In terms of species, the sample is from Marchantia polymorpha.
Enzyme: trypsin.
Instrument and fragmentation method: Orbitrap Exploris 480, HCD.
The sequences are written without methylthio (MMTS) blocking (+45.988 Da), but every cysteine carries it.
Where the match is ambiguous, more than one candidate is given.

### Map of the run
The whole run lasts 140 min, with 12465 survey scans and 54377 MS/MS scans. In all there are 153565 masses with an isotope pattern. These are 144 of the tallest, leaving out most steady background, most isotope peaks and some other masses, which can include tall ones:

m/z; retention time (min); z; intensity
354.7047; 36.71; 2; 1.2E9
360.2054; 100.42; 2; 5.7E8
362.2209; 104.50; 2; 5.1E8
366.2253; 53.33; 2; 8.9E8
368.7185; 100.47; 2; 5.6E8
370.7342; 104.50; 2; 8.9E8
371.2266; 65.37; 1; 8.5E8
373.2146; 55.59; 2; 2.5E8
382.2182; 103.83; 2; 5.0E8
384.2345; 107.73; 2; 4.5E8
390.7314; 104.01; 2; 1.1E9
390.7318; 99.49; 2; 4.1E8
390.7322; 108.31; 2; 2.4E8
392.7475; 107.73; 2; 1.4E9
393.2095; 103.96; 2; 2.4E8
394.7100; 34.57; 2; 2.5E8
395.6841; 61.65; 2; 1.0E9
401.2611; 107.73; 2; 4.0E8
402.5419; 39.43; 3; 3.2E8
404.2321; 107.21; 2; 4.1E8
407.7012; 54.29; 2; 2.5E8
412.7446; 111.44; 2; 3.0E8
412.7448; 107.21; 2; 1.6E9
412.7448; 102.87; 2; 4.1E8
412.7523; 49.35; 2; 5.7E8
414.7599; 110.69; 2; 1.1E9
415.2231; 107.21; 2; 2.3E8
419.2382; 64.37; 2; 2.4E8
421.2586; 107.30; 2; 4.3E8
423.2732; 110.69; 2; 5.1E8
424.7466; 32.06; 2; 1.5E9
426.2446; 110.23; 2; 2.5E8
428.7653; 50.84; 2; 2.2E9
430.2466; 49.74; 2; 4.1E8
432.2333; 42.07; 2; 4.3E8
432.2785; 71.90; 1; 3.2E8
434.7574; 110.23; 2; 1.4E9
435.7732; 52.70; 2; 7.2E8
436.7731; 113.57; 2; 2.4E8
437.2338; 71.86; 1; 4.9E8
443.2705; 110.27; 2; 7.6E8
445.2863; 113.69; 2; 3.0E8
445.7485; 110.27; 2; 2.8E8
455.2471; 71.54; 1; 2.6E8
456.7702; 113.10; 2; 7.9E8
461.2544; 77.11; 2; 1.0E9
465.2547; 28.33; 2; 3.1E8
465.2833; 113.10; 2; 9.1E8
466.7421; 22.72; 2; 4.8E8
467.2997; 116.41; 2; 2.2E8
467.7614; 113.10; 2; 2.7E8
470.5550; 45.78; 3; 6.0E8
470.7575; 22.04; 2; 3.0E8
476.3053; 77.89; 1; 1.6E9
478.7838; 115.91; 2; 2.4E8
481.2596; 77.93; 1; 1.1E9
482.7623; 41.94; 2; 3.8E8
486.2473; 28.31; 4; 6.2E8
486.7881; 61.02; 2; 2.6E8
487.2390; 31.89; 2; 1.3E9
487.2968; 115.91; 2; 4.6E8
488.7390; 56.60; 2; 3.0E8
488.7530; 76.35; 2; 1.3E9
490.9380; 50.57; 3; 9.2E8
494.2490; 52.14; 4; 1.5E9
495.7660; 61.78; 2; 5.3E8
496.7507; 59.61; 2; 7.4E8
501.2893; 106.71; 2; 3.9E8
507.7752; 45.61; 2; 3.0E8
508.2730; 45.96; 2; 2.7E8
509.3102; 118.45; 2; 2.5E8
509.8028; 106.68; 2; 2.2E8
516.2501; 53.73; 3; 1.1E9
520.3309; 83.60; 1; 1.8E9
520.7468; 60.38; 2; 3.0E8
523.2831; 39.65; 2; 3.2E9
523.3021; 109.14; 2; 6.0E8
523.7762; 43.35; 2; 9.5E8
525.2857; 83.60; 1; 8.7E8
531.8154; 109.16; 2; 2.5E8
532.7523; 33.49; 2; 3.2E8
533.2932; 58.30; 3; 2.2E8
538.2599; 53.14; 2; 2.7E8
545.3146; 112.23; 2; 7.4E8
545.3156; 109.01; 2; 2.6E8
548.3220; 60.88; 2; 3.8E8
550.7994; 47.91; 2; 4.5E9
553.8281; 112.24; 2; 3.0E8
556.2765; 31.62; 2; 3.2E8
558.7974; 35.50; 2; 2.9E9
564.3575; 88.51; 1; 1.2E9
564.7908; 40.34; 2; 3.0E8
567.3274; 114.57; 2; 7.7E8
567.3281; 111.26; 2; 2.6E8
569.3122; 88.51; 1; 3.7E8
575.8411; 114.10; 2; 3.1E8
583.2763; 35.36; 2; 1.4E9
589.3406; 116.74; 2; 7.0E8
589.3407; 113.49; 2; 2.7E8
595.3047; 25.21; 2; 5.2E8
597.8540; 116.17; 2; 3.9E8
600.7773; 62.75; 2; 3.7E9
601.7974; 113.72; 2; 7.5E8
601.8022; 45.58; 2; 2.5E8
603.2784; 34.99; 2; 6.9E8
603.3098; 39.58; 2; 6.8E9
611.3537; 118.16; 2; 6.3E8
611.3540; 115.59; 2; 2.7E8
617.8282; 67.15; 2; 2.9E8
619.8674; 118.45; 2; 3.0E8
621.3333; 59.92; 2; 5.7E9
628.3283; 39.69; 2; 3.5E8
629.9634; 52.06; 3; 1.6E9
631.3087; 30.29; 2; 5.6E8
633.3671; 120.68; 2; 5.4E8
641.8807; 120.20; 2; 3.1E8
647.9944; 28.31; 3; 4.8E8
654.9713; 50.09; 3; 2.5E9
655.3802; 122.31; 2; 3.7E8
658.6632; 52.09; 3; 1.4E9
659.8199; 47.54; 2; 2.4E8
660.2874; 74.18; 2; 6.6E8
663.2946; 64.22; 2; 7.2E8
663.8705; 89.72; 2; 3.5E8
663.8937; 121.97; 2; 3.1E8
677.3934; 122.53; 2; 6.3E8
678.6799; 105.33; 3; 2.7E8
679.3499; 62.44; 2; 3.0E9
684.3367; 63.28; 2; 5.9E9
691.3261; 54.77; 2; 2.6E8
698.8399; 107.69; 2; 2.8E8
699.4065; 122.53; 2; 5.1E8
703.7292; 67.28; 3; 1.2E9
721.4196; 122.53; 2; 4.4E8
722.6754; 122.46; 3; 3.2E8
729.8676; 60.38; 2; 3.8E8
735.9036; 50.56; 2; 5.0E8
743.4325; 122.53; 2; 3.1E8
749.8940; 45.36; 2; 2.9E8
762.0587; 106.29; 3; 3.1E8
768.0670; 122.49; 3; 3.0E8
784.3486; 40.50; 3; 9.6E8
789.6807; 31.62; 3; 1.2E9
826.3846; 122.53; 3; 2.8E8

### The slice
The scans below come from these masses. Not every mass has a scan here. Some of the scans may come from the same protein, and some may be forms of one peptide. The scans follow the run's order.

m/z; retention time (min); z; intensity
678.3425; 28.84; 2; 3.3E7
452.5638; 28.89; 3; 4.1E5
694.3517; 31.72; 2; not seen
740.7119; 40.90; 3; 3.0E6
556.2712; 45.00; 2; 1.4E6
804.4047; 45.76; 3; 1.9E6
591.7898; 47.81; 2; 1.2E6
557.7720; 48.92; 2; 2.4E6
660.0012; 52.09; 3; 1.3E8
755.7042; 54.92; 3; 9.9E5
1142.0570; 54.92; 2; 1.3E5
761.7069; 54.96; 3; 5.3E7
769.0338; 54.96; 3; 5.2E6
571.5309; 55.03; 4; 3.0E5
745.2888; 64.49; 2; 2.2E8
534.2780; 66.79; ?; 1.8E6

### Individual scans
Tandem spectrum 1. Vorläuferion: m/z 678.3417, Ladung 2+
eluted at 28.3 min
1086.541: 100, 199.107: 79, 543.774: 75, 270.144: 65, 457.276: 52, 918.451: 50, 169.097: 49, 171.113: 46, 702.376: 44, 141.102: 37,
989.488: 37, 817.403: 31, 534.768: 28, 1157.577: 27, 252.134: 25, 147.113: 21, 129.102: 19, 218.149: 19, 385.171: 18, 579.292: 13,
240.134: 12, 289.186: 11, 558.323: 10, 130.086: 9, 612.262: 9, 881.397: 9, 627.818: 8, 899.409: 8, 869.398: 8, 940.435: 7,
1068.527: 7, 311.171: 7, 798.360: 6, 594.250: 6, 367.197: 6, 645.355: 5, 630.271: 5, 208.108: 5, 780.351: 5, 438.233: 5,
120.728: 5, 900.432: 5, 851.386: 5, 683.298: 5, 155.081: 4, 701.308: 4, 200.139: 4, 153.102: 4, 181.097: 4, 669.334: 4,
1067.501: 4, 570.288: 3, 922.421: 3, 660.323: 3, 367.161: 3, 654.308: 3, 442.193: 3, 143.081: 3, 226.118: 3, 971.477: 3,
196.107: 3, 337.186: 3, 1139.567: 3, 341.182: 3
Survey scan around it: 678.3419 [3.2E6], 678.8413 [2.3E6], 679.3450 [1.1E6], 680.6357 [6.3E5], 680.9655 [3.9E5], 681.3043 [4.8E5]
Peptide: TPAPATN(deam)GSTPAAAK
Conf.: 0.99
Ion assignments: 147.11 = y1, 218.15 = y2, 289.19 = y3, 457.28 = y5, 558.32 = y6, 645.36 = y7, 702.38 = y8, 817.40 = y9, 918.45 = y10, 989.49 = y11, 1086.54 = y12, 543.77 = y12^2, 1157.58 = y13, 579.29 = y13^2, 627.82 = y14^2, 199.11 = b2, 270.14 = b3, 367.20 = b4, 438.23 = b5, 654.31 = b7, 798.36 = b9, 899.41 = b10, 1067.50 = b12, 129.10 = y1-18, 130.09 = y1-17, 200.14 = y2-18, 900.43 = y10-18, 971.48 = y11-18, 1068.53 = y12-18, 534.77 = y12-18^2, 1139.57 = y13-18, 570.29 = y13-18^2, 181.10 = b2-18, 252.13 = b3-18, 780.35 = b9-18, 881.40 = b10-18, 171.11 = a2, 669.33 = parent-18^2, 141.10 = internal PA-28, 143.08 = internal AA, 169.10 = internal PA, 240.13 = internal APA, 311.17 = internal PAAA, 337.19 = internal PAPA, 341.18 = internal APAT, 385.17 = internal PATN(deam), 442.19 = internal PATN(deam)G

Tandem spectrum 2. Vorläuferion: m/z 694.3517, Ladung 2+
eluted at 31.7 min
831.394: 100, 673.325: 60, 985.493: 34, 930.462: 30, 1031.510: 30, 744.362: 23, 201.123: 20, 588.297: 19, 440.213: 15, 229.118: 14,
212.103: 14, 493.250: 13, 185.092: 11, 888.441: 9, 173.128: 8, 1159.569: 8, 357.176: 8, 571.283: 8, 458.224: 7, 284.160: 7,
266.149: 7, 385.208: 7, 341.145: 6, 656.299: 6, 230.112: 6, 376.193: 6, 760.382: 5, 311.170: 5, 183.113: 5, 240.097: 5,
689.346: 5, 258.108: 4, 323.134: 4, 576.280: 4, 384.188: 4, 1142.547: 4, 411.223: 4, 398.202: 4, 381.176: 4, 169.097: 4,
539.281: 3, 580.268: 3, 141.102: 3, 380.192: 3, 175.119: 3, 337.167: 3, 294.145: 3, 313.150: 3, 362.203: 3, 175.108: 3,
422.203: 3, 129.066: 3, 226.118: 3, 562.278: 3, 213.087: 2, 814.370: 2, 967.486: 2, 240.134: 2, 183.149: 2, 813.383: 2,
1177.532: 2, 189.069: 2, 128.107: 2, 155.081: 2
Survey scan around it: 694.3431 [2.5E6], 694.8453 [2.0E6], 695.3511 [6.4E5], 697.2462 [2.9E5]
Peptide: VTTTPGAATPESAGK
Conf.: 0.90
Ion assignments: 362.20 = y4, 588.30 = y6, 689.35 = y7, 760.38 = y8, 888.44 = y10, 985.49 = y11, 493.25 = y11^2, 201.12 = b2, 967.49 = y11-18, 183.11 = b2-18, 284.16 = b3-18, 385.21 = b4-18, 539.28 = b6-18, 173.13 = a2, 226.12 = internal PGA, 357.18 = internal TTPG, 398.20 = internal PGAAT

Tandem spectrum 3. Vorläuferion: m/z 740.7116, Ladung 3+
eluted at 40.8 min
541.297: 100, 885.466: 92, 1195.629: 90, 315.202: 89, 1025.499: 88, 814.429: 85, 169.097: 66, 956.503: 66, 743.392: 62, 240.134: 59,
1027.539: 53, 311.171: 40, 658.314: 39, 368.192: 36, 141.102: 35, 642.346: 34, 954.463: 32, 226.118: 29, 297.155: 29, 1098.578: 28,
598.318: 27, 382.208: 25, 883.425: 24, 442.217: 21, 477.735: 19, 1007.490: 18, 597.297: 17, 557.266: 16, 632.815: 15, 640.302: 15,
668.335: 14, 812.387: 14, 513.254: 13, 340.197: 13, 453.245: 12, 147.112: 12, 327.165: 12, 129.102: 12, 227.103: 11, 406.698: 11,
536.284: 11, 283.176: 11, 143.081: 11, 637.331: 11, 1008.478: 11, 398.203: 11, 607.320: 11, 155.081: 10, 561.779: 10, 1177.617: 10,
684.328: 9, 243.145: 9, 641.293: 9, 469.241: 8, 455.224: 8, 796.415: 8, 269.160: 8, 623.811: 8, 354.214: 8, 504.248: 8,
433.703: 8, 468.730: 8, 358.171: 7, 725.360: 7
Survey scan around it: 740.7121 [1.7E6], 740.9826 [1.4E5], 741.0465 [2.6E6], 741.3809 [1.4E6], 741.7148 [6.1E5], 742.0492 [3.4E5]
Peptide: NKDAQTPGAAAPAAAAATTPEPAK
Conf.: 0.99
Ion assignments: 147.11 = y1, 315.20 = y3, 541.30 = y5, 642.35 = y6, 743.39 = y7, 814.43 = y8, 885.47 = y9, 956.50 = y10, 1027.54 = y11, 1098.58 = y12, 1195.63 = y13, 598.32 = y13^2, 243.15 = b2, 358.17 = b3, 557.27 = b5, 658.31 = b6, 812.39 = b8, 406.70 = b8^2, 883.43 = b9, 442.22 = b9^2, 954.46 = b10, 477.74 = b10^2, 1025.50 = b11, 513.25 = b11^2, 561.78 = b12^2, 597.30 = b13^2, 632.82 = b14^2, 668.34 = b15^2, 129.10 = y1-18, 796.42 = y8-18, 1177.62 = y13-18, 226.12 = b2-17, 640.30 = b6-18, 641.29 = b6-17, 433.70 = b9-17^2, 468.73 = b10-18^2, 1007.49 = b11-18, 1008.48 = b11-17, 504.25 = b11-18^2, 623.81 = b14-18^2, 141.10 = internal AP-28, 143.08 = internal AA, 155.08 = internal PG, 169.10 = internal AP, 227.10 = internal PE, 240.13 = internal AAP, 297.16 = internal PGAA, 311.17 = internal AAAP, 327.17 = internal QTP, 368.19 = internal PGAAA, 382.21 = internal PAAAA, 398.20 = internal AQTP, 453.25 = internal PAAAAA

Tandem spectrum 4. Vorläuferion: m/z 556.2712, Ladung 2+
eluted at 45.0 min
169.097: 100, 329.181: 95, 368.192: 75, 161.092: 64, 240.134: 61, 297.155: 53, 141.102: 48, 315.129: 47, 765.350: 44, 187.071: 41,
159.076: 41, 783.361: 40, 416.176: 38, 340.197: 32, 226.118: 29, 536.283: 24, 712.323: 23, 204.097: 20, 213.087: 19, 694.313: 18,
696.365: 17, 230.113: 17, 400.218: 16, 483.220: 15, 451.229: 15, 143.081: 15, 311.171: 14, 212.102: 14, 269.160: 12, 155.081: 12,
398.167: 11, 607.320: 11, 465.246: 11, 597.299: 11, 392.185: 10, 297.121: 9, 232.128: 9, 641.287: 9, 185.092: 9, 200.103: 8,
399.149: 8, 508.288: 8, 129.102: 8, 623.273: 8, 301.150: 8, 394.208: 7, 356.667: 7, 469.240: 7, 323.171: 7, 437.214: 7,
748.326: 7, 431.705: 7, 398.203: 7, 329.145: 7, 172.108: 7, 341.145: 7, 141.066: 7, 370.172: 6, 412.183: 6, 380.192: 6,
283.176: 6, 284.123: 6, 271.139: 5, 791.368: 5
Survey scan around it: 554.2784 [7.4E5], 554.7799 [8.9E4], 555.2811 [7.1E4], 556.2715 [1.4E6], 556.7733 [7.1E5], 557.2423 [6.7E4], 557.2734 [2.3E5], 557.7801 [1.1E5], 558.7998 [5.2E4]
Peptide: DAQTPGAAAPAAA
Conf.: 0.99
Ion assignments: 161.09 = y2, 232.13 = y3, 329.18 = y4, 400.22 = y5, 696.37 = y9, 187.07 = b2, 315.13 = b3, 416.18 = b4, 641.29 = b7, 712.32 = b8, 783.36 = b9, 143.08 = y2-18, 311.17 = y4-18, 297.12 = b3-18, 398.17 = b4-18, 399.15 = b4-17, 623.27 = b7-18, 694.31 = b8-18, 765.35 = b9-18, 159.08 = a2, 141.10 = internal AP-28, 155.08 = internal PG, 169.10 = internal AP, 172.11 = internal AQ-28, 200.10 = internal AQ, 212.10 = internal QT-18, 226.12 = internal PGA, 230.11 = internal QT, 240.13 = internal AAP, 271.14 = internal GAAA, 297.16 = internal PGAA, 301.15 = internal AQT, 368.19 = internal PGAAA, 398.20 = internal AQTP, 465.25 = internal PGAAAP

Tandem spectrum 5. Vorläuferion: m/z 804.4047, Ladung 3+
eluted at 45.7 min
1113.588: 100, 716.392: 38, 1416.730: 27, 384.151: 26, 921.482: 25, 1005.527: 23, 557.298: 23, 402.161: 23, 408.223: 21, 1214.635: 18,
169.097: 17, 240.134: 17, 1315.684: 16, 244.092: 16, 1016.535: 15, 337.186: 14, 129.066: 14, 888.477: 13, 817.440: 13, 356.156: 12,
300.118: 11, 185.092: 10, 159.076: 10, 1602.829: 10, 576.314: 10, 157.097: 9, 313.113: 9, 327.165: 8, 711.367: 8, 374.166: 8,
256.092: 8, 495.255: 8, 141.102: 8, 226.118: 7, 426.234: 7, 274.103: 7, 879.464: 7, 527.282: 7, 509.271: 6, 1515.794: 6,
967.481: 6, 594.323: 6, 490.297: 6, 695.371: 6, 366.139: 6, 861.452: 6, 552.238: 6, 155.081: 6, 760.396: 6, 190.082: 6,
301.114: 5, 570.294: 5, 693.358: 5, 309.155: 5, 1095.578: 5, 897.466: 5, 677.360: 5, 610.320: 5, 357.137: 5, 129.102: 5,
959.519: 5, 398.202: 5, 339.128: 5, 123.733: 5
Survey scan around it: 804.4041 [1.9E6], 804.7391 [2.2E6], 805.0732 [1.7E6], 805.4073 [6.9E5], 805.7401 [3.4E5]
Peptide: GADGTPAPAASVTTTPGAATPESAGKK
Conf.: 0.99
Ion assignments: 490.30 = y5, 716.39 = y7, 817.44 = y8, 888.48 = y9, 959.52 = y10, 1016.54 = y11, 1113.59 = y12, 557.30 = y12^2, 1214.64 = y13, 1315.68 = y14, 1416.73 = y15, 1515.79 = y16, 1602.83 = y17, 921.48 = y20^2, 1005.53 = y22^2, 129.07 = b2, 244.09 = b3, 301.11 = b4, 402.16 = b5, 129.10 = y1-18, 1095.58 = y12-18, 384.15 = b5-18, 552.24 = b7-18, 374.17 = a5, 141.10 = internal PA-28, 155.08 = internal PG, 159.08 = internal GT, 169.10 = internal PA, 226.12 = internal PGA, 240.13 = internal APA, 256.09 = internal DGT-18, 274.10 = internal DGT, 327.17 = internal GTPA, 337.19 = internal PAPA, 398.20 = internal PGAAT, 408.22 = internal PAPAA, 426.23 = internal PAASV, 495.26 = internal PAPAAS, 527.28 = internal PAASVT

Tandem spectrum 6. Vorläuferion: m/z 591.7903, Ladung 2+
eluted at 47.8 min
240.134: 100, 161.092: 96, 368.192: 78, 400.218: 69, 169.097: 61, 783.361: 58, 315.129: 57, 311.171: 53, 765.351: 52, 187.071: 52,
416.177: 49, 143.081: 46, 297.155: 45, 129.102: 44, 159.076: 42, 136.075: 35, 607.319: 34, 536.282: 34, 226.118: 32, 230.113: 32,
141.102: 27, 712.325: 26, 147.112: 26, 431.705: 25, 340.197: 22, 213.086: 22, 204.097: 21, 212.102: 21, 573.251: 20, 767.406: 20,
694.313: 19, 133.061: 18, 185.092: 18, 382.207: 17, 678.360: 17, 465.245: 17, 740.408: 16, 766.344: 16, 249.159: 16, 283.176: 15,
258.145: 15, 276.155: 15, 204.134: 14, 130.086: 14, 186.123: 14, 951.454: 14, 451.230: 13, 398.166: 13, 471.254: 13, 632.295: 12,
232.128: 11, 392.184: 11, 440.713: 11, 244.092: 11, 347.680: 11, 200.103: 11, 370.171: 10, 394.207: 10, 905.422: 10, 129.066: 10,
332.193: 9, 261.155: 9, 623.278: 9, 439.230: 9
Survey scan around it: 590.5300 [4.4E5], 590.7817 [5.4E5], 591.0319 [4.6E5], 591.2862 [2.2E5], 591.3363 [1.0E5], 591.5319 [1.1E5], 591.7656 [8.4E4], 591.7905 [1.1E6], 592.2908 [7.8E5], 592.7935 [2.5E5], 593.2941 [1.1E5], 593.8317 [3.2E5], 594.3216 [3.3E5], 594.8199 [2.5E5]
Relative to scan 4, the neutral mass is about 71.04 Da heavier. Shared peaks include scan 4's b2, b3, b4, b8, b9, y2 and y3. Moved by the same mass: that scan's y4 to 400.22 (y5 here), y5 to 471.25 (y6 here), y9 to 767.41 (y10 here).
Peptide: DAQTPGAAAPAAAA
Conf.: 0.99
Ion assignments: 161.09 = y2, 232.13 = y3, 400.22 = y5, 471.25 = y6, 767.41 = y10, 187.07 = b2, 315.13 = b3, 416.18 = b4, 712.33 = b8, 783.36 = b9, 951.45 = b11, 143.08 = y2-18, 398.17 = b4-18, 623.28 = b7-18, 694.31 = b8-18, 765.35 = b9-18, 159.08 = a2, 200.10 = internal GAA, 226.12 = internal PGA, 240.13 = internal AAP, 297.16 = internal PGAA, 311.17 = internal AAAP, 368.19 = internal PGAAA, 465.25 = internal PGAAAP

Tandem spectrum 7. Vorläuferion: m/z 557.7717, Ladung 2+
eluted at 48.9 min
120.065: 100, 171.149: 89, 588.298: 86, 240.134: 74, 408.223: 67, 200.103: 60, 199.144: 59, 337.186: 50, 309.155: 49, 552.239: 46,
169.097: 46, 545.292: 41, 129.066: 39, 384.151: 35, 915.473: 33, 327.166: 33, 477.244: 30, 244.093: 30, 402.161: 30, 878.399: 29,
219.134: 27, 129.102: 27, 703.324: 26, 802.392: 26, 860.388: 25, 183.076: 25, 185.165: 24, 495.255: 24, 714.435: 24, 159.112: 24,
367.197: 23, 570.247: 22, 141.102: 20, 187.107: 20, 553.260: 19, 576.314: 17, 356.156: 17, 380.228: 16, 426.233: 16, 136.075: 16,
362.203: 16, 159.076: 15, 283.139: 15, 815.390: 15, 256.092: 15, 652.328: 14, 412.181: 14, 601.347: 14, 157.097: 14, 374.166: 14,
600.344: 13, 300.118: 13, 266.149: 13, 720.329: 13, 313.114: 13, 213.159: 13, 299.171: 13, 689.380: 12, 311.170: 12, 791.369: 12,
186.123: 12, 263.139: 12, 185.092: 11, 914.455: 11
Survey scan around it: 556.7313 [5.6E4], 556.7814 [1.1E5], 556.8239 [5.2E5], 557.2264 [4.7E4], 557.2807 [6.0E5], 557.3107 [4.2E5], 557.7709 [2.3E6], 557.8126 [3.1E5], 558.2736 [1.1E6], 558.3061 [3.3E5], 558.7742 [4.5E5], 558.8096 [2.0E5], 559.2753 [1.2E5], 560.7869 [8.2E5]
Relative to scan 5, the neutral mass is about 1296.66 Da lighter. The peaks in common include scan 5's b2, b3 and b5. Moved by the same mass: scan 5's y15 to 120.07 (y1 here), y16 to 219.13 (y2 here).
Peptide: GADGTPAPAASVT
Conf.: 0.99
Ion assignments: 120.07 = y1, 219.13 = y2, 545.29 = y6, 129.07 = b2, 244.09 = b3, 402.16 = b5, 570.25 = b7, 384.15 = b5-18, 552.24 = b7-18, 720.33 = b9-18, 791.37 = b10-18, 878.40 = b11-18, 374.17 = a5, 240.13 = internal APA, 266.15 = internal PAP, 311.17 = internal APAA, 327.17 = internal GTPA, 337.19 = internal PAPA, 367.20 = internal TPAP, 408.22 = internal PAPAA, 426.23 = internal PAASV, 495.26 = internal PAPAAS

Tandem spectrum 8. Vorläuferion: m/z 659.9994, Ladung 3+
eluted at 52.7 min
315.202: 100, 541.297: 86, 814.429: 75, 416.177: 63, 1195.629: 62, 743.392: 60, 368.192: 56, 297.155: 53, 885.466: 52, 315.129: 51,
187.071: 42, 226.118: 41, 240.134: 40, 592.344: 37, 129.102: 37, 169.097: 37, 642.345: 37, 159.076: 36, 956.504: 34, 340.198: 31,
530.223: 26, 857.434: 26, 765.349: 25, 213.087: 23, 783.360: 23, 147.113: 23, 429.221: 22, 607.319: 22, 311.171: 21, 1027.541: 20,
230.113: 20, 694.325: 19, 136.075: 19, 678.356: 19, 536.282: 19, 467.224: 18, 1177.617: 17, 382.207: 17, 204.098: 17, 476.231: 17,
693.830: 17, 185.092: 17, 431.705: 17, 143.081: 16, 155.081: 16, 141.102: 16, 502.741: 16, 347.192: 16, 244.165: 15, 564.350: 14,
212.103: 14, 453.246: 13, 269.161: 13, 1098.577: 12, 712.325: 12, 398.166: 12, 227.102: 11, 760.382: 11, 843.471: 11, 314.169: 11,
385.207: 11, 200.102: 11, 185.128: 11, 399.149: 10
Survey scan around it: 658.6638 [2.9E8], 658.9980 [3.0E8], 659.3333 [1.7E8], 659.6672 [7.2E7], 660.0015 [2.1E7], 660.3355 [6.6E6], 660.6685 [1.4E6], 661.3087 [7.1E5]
Relative to scan 3, this peptide measures about 242.14 Da lighter. Recurring here: scan 3's y6, y7, y8, y9, y10, y11, y12 and y13. Moved by the same mass: scan 3's b5 to 315.13 (b3 here), b6 to 416.18 (b4 here), b10 to 712.33 (b8 here), b11 to 783.36 (b9 here).
Peptide: DAQTPGAAAPAAAAATTPEPAK
Conf.: 0.99
Ion assignments: 147.11 = y1, 315.20 = y3, 541.30 = y5, 642.35 = y6, 743.39 = y7, 814.43 = y8, 885.47 = y9, 956.50 = y10, 1027.54 = y11, 1098.58 = y12, 1195.63 = y13, 187.07 = b2, 315.13 = b3, 416.18 = b4, 712.33 = b8, 783.36 = b9, 129.10 = y1-18, 1177.62 = y13-18, 398.17 = b4-18, 399.15 = b4-17, 765.35 = b9-18, 159.08 = a2, 141.10 = internal AP-28, 143.08 = internal AA, 155.08 = internal PG, 169.10 = internal AP, 200.10 = internal AQ, 212.10 = internal QT-18, 226.12 = internal PGA, 227.10 = internal PE, 230.11 = internal QT, 240.13 = internal AAP, 297.16 = internal PGAA, 311.17 = internal AAAP, 368.19 = internal PGAAA, 382.21 = internal PAAAA, 453.25 = internal PAAAAA

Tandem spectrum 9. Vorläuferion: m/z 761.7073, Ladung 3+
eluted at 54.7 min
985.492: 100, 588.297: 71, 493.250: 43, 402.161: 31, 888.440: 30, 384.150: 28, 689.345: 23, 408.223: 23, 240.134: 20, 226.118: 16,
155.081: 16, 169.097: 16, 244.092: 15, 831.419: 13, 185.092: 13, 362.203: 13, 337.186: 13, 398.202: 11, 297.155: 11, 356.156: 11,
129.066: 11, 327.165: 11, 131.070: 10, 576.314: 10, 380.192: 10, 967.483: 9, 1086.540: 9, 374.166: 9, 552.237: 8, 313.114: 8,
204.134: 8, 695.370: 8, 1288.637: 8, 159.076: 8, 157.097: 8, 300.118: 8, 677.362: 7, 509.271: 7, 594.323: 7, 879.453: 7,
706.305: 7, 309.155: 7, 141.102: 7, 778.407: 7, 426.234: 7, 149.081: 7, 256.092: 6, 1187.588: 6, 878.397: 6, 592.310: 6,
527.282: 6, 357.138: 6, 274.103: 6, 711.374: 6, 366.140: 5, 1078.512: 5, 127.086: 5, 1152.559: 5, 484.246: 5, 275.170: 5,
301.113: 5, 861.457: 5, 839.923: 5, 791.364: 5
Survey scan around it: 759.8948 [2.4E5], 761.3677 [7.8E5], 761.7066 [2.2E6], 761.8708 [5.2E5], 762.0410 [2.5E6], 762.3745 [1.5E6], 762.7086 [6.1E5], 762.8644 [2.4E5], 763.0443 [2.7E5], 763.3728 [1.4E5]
Compared with scan 5, the neutral mass is about 128.09 Da lighter. The peaks in common include scan 5's b2, b3, b4 and b5. Shifted by that mass: scan 5's y5 to 362.20 (y4 here), y7 to 588.30 (y6 here), y8 to 689.35 (y7 here), y10 to 831.42 (y9 here), y11 to 888.44 (y10 here).
Peptide: GADGTPAPAASVTTTPGAATPESAGK
Conf.: 0.99
Ion assignments: 204.13 = y2, 275.17 = y3, 362.20 = y4, 588.30 = y6, 689.35 = y7, 831.42 = y9, 888.44 = y10, 985.49 = y11, 493.25 = y11^2, 1086.54 = y12, 1187.59 = y13, 1288.64 = y14, 129.07 = b2, 244.09 = b3, 301.11 = b4, 402.16 = b5, 967.48 = y11-18, 484.25 = y11-18^2, 384.15 = b5-18, 552.24 = b7-18, 791.36 = b10-18, 878.40 = b11-18, 1078.51 = b13-18, 374.17 = a5, 127.09 = internal PG-28, 141.10 = internal PA-28, 155.08 = internal PG, 159.08 = internal GT, 169.10 = internal PA, 226.12 = internal PGA, 240.13 = internal APA, 256.09 = internal DGT-18, 274.10 = internal DGT, 297.16 = internal PGAA, 327.17 = internal GTPA, 337.19 = internal PAPA, 398.20 = internal PGAAT, 408.22 = internal PAPAA, 426.23 = internal PAASV, 527.28 = internal PAASVT

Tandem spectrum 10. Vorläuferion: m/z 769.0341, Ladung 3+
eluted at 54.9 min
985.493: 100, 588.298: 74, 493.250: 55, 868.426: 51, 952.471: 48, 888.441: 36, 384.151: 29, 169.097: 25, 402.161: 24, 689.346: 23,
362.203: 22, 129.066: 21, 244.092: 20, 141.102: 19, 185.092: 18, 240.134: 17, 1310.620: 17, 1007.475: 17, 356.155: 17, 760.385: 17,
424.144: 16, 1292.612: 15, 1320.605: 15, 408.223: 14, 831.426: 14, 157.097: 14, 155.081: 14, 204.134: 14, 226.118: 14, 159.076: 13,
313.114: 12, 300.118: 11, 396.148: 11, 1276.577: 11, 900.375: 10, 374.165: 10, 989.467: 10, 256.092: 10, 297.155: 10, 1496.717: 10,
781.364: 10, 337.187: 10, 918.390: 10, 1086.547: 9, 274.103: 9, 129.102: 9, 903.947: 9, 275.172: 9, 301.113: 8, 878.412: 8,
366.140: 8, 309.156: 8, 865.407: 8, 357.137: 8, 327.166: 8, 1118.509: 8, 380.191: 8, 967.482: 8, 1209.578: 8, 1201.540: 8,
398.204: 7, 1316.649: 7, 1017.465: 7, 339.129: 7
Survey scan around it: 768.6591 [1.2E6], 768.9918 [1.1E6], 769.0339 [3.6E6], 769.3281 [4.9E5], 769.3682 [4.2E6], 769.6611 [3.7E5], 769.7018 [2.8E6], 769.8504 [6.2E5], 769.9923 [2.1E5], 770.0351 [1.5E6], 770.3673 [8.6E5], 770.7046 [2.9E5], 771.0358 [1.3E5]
Peptide: unknown

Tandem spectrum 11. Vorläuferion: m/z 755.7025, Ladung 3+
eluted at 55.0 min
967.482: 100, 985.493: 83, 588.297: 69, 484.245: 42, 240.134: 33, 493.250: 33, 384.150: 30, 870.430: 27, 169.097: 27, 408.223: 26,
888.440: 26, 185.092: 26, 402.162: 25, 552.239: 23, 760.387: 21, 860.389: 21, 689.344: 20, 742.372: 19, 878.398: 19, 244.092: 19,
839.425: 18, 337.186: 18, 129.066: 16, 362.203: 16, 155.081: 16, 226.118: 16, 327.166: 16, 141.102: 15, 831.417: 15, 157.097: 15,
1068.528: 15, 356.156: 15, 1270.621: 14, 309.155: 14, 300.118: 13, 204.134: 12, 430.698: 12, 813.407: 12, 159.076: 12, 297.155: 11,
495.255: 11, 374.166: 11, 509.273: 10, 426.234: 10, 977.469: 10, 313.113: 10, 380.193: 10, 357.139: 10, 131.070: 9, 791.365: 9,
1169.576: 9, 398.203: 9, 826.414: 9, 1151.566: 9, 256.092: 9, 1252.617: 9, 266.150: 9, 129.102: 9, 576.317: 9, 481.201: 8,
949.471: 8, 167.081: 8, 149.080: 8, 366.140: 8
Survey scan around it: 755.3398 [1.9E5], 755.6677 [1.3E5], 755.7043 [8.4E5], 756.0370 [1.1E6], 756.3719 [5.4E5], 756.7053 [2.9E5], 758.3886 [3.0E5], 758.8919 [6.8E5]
Peptide: GADGTPAPAASVTTT(-h2o)PGAATPESAGK
Conf.: 0.50
Lower-ranked matches: GADGTPAPAASVTT(-h2o)TPGAATPESAGK (0.05)
Positional isomers that this scan does not fully resolve.
Ion assignments for the first candidate: 204.13 = y2, 362.20 = y4, 588.30 = y6, 689.34 = y7, 760.39 = y8, 831.42 = y9, 888.44 = y10, 985.49 = y11, 493.25 = y11^2, 1068.53 = y12, 1169.58 = y13, 1270.62 = y14, 129.07 = b2, 244.09 = b3, 402.16 = b5, 129.10 = y1-18, 742.37 = y8-18, 813.41 = y9-18, 870.43 = y10-18, 967.48 = y11-18, 484.25 = y11-18^2, 1151.57 = y13-18, 1252.62 = y14-18, 839.43 = y19-18^2, 384.15 = b5-18, 481.20 = b6-18, 552.24 = b7-18, 791.37 = b10-18, 878.40 = b11-18, 977.47 = b12-18, 374.17 = a5, 141.10 = internal PA-28, 155.08 = internal PG, 157.10 = internal TT(-h2o)-28, 159.08 = internal GT, 167.08 = internal TT(-h2o)-18, 169.10 = internal PA, 185.09 = internal TT(-h2o), 226.12 = internal PGA, 240.13 = internal APA, 266.15 = internal PAP, 297.16 = internal PGAA, 309.16 = internal T(-h2o)PGA, 327.17 = internal GTPA, 337.19 = internal PAPA, 398.20 = internal PGAAT, 408.22 = internal PAPAA, 426.23 = internal PAASV, 495.26 = internal PAPAAS

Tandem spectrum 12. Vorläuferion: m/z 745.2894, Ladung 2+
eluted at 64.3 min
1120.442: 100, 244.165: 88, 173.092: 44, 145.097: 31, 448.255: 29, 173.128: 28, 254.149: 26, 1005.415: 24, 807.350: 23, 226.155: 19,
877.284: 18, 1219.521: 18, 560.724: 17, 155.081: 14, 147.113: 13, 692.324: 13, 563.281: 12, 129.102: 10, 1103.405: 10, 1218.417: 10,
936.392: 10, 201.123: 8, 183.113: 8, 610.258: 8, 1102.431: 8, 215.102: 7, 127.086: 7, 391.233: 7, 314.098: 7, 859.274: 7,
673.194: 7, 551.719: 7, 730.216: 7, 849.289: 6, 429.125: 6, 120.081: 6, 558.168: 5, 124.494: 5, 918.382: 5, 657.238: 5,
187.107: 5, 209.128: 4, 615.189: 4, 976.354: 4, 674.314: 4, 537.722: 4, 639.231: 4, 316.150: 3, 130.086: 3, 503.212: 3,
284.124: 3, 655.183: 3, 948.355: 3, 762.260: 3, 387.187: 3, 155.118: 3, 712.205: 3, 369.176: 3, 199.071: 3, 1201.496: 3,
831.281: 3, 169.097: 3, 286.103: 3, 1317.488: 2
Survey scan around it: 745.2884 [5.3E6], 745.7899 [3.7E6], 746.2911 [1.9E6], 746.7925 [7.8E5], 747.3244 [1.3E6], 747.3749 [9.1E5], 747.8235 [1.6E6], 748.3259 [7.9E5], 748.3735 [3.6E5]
Peptide: ATVDS(ph)EDEDGFPK
Conf.: 0.99
Ion assignments: 147.11 = y1, 244.17 = y2, 391.23 = y3, 448.26 = y4, 563.28 = y5, 692.32 = y6, 807.35 = y7, 936.39 = y8, 1218.42 = y10, 1317.49 = y11, 173.09 = b2, 387.19 = b4, 129.10 = y1-18, 130.09 = y1-17, 226.16 = y2-18, 674.31 = y6-18, 918.38 = y8-18, 1005.42 = y9-98, 503.21 = y9-98^2, 1120.44 = y10-98, 560.72 = y10-98^2, 610.26 = y11-98^2, 155.08 = b2-18, 254.15 = b3-18, 369.18 = b4-18, 145.10 = a2, 173.13 = internal TV-28, 183.11 = internal TV-18, 187.11 = internal VD-28, 201.12 = internal TV, 215.10 = internal VD, 316.15 = internal TVD, 120.08 = imm F

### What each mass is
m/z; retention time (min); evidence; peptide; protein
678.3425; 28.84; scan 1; TPAPATN(deam)GSTPAAAK; FK506-binding protein (A0AAF6BJJ2)
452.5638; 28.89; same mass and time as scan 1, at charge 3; TPAPATN(deam)GSTPAAAK; FK506-binding protein (A0AAF6BJJ2)
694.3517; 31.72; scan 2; VTTTPGAATPESAGK; FK506-binding protein (A0AAF6BJJ2)
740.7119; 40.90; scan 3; NKDAQTPGAAAPAAAAATTPEPAK; FK506-binding protein (A0AAF6BJJ2)
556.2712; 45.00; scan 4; DAQTPGAAAPAAA; FK506-binding protein (A0AAF6BJJ2)
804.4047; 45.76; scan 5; GADGTPAPAASVTTTPGAATPESAGKK; FK506-binding protein (A0AAF6BJJ2)
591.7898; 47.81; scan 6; DAQTPGAAAPAAAA; FK506-binding protein (A0AAF6BJJ2)
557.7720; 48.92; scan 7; GADGTPAPAASVT; FK506-binding protein (A0AAF6BJJ2)
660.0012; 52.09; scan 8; DAQTPGAAAPAAAAATTPEPAK; FK506-binding protein (A0AAF6BJJ2)
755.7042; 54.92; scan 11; GADGTPAPAASVTTT(-h2o)PGAATPESAGK (only a guess); FK506-binding protein (A0AAF6BJJ2), if the peptide is right
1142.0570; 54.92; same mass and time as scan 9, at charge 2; GADGTPAPAASVTTTPGAATPESAGK; FK506-binding protein (A0AAF6BJJ2)
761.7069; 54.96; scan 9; GADGTPAPAASVTTTPGAATPESAGK; FK506-binding protein (A0AAF6BJJ2)
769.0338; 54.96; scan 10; unknown; -
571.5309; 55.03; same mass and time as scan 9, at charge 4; GADGTPAPAASVTTTPGAATPESAGK; FK506-binding protein (A0AAF6BJJ2)
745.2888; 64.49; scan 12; ATVDS(ph)EDEDGFPK; FK506-binding protein (A0AAF6BJJ2)
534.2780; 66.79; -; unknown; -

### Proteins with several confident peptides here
- Scans 1, 2, 3, 4, 5, 6, 7, 8, 9 and 12: 10 peptides of FK506-binding protein (Mp_5g18010, A0AAF6BJJ2). These scans cover residues 207-219, 230-256, 264-287 and 311-325 of its 447 residues. Scan 11 may belong here too.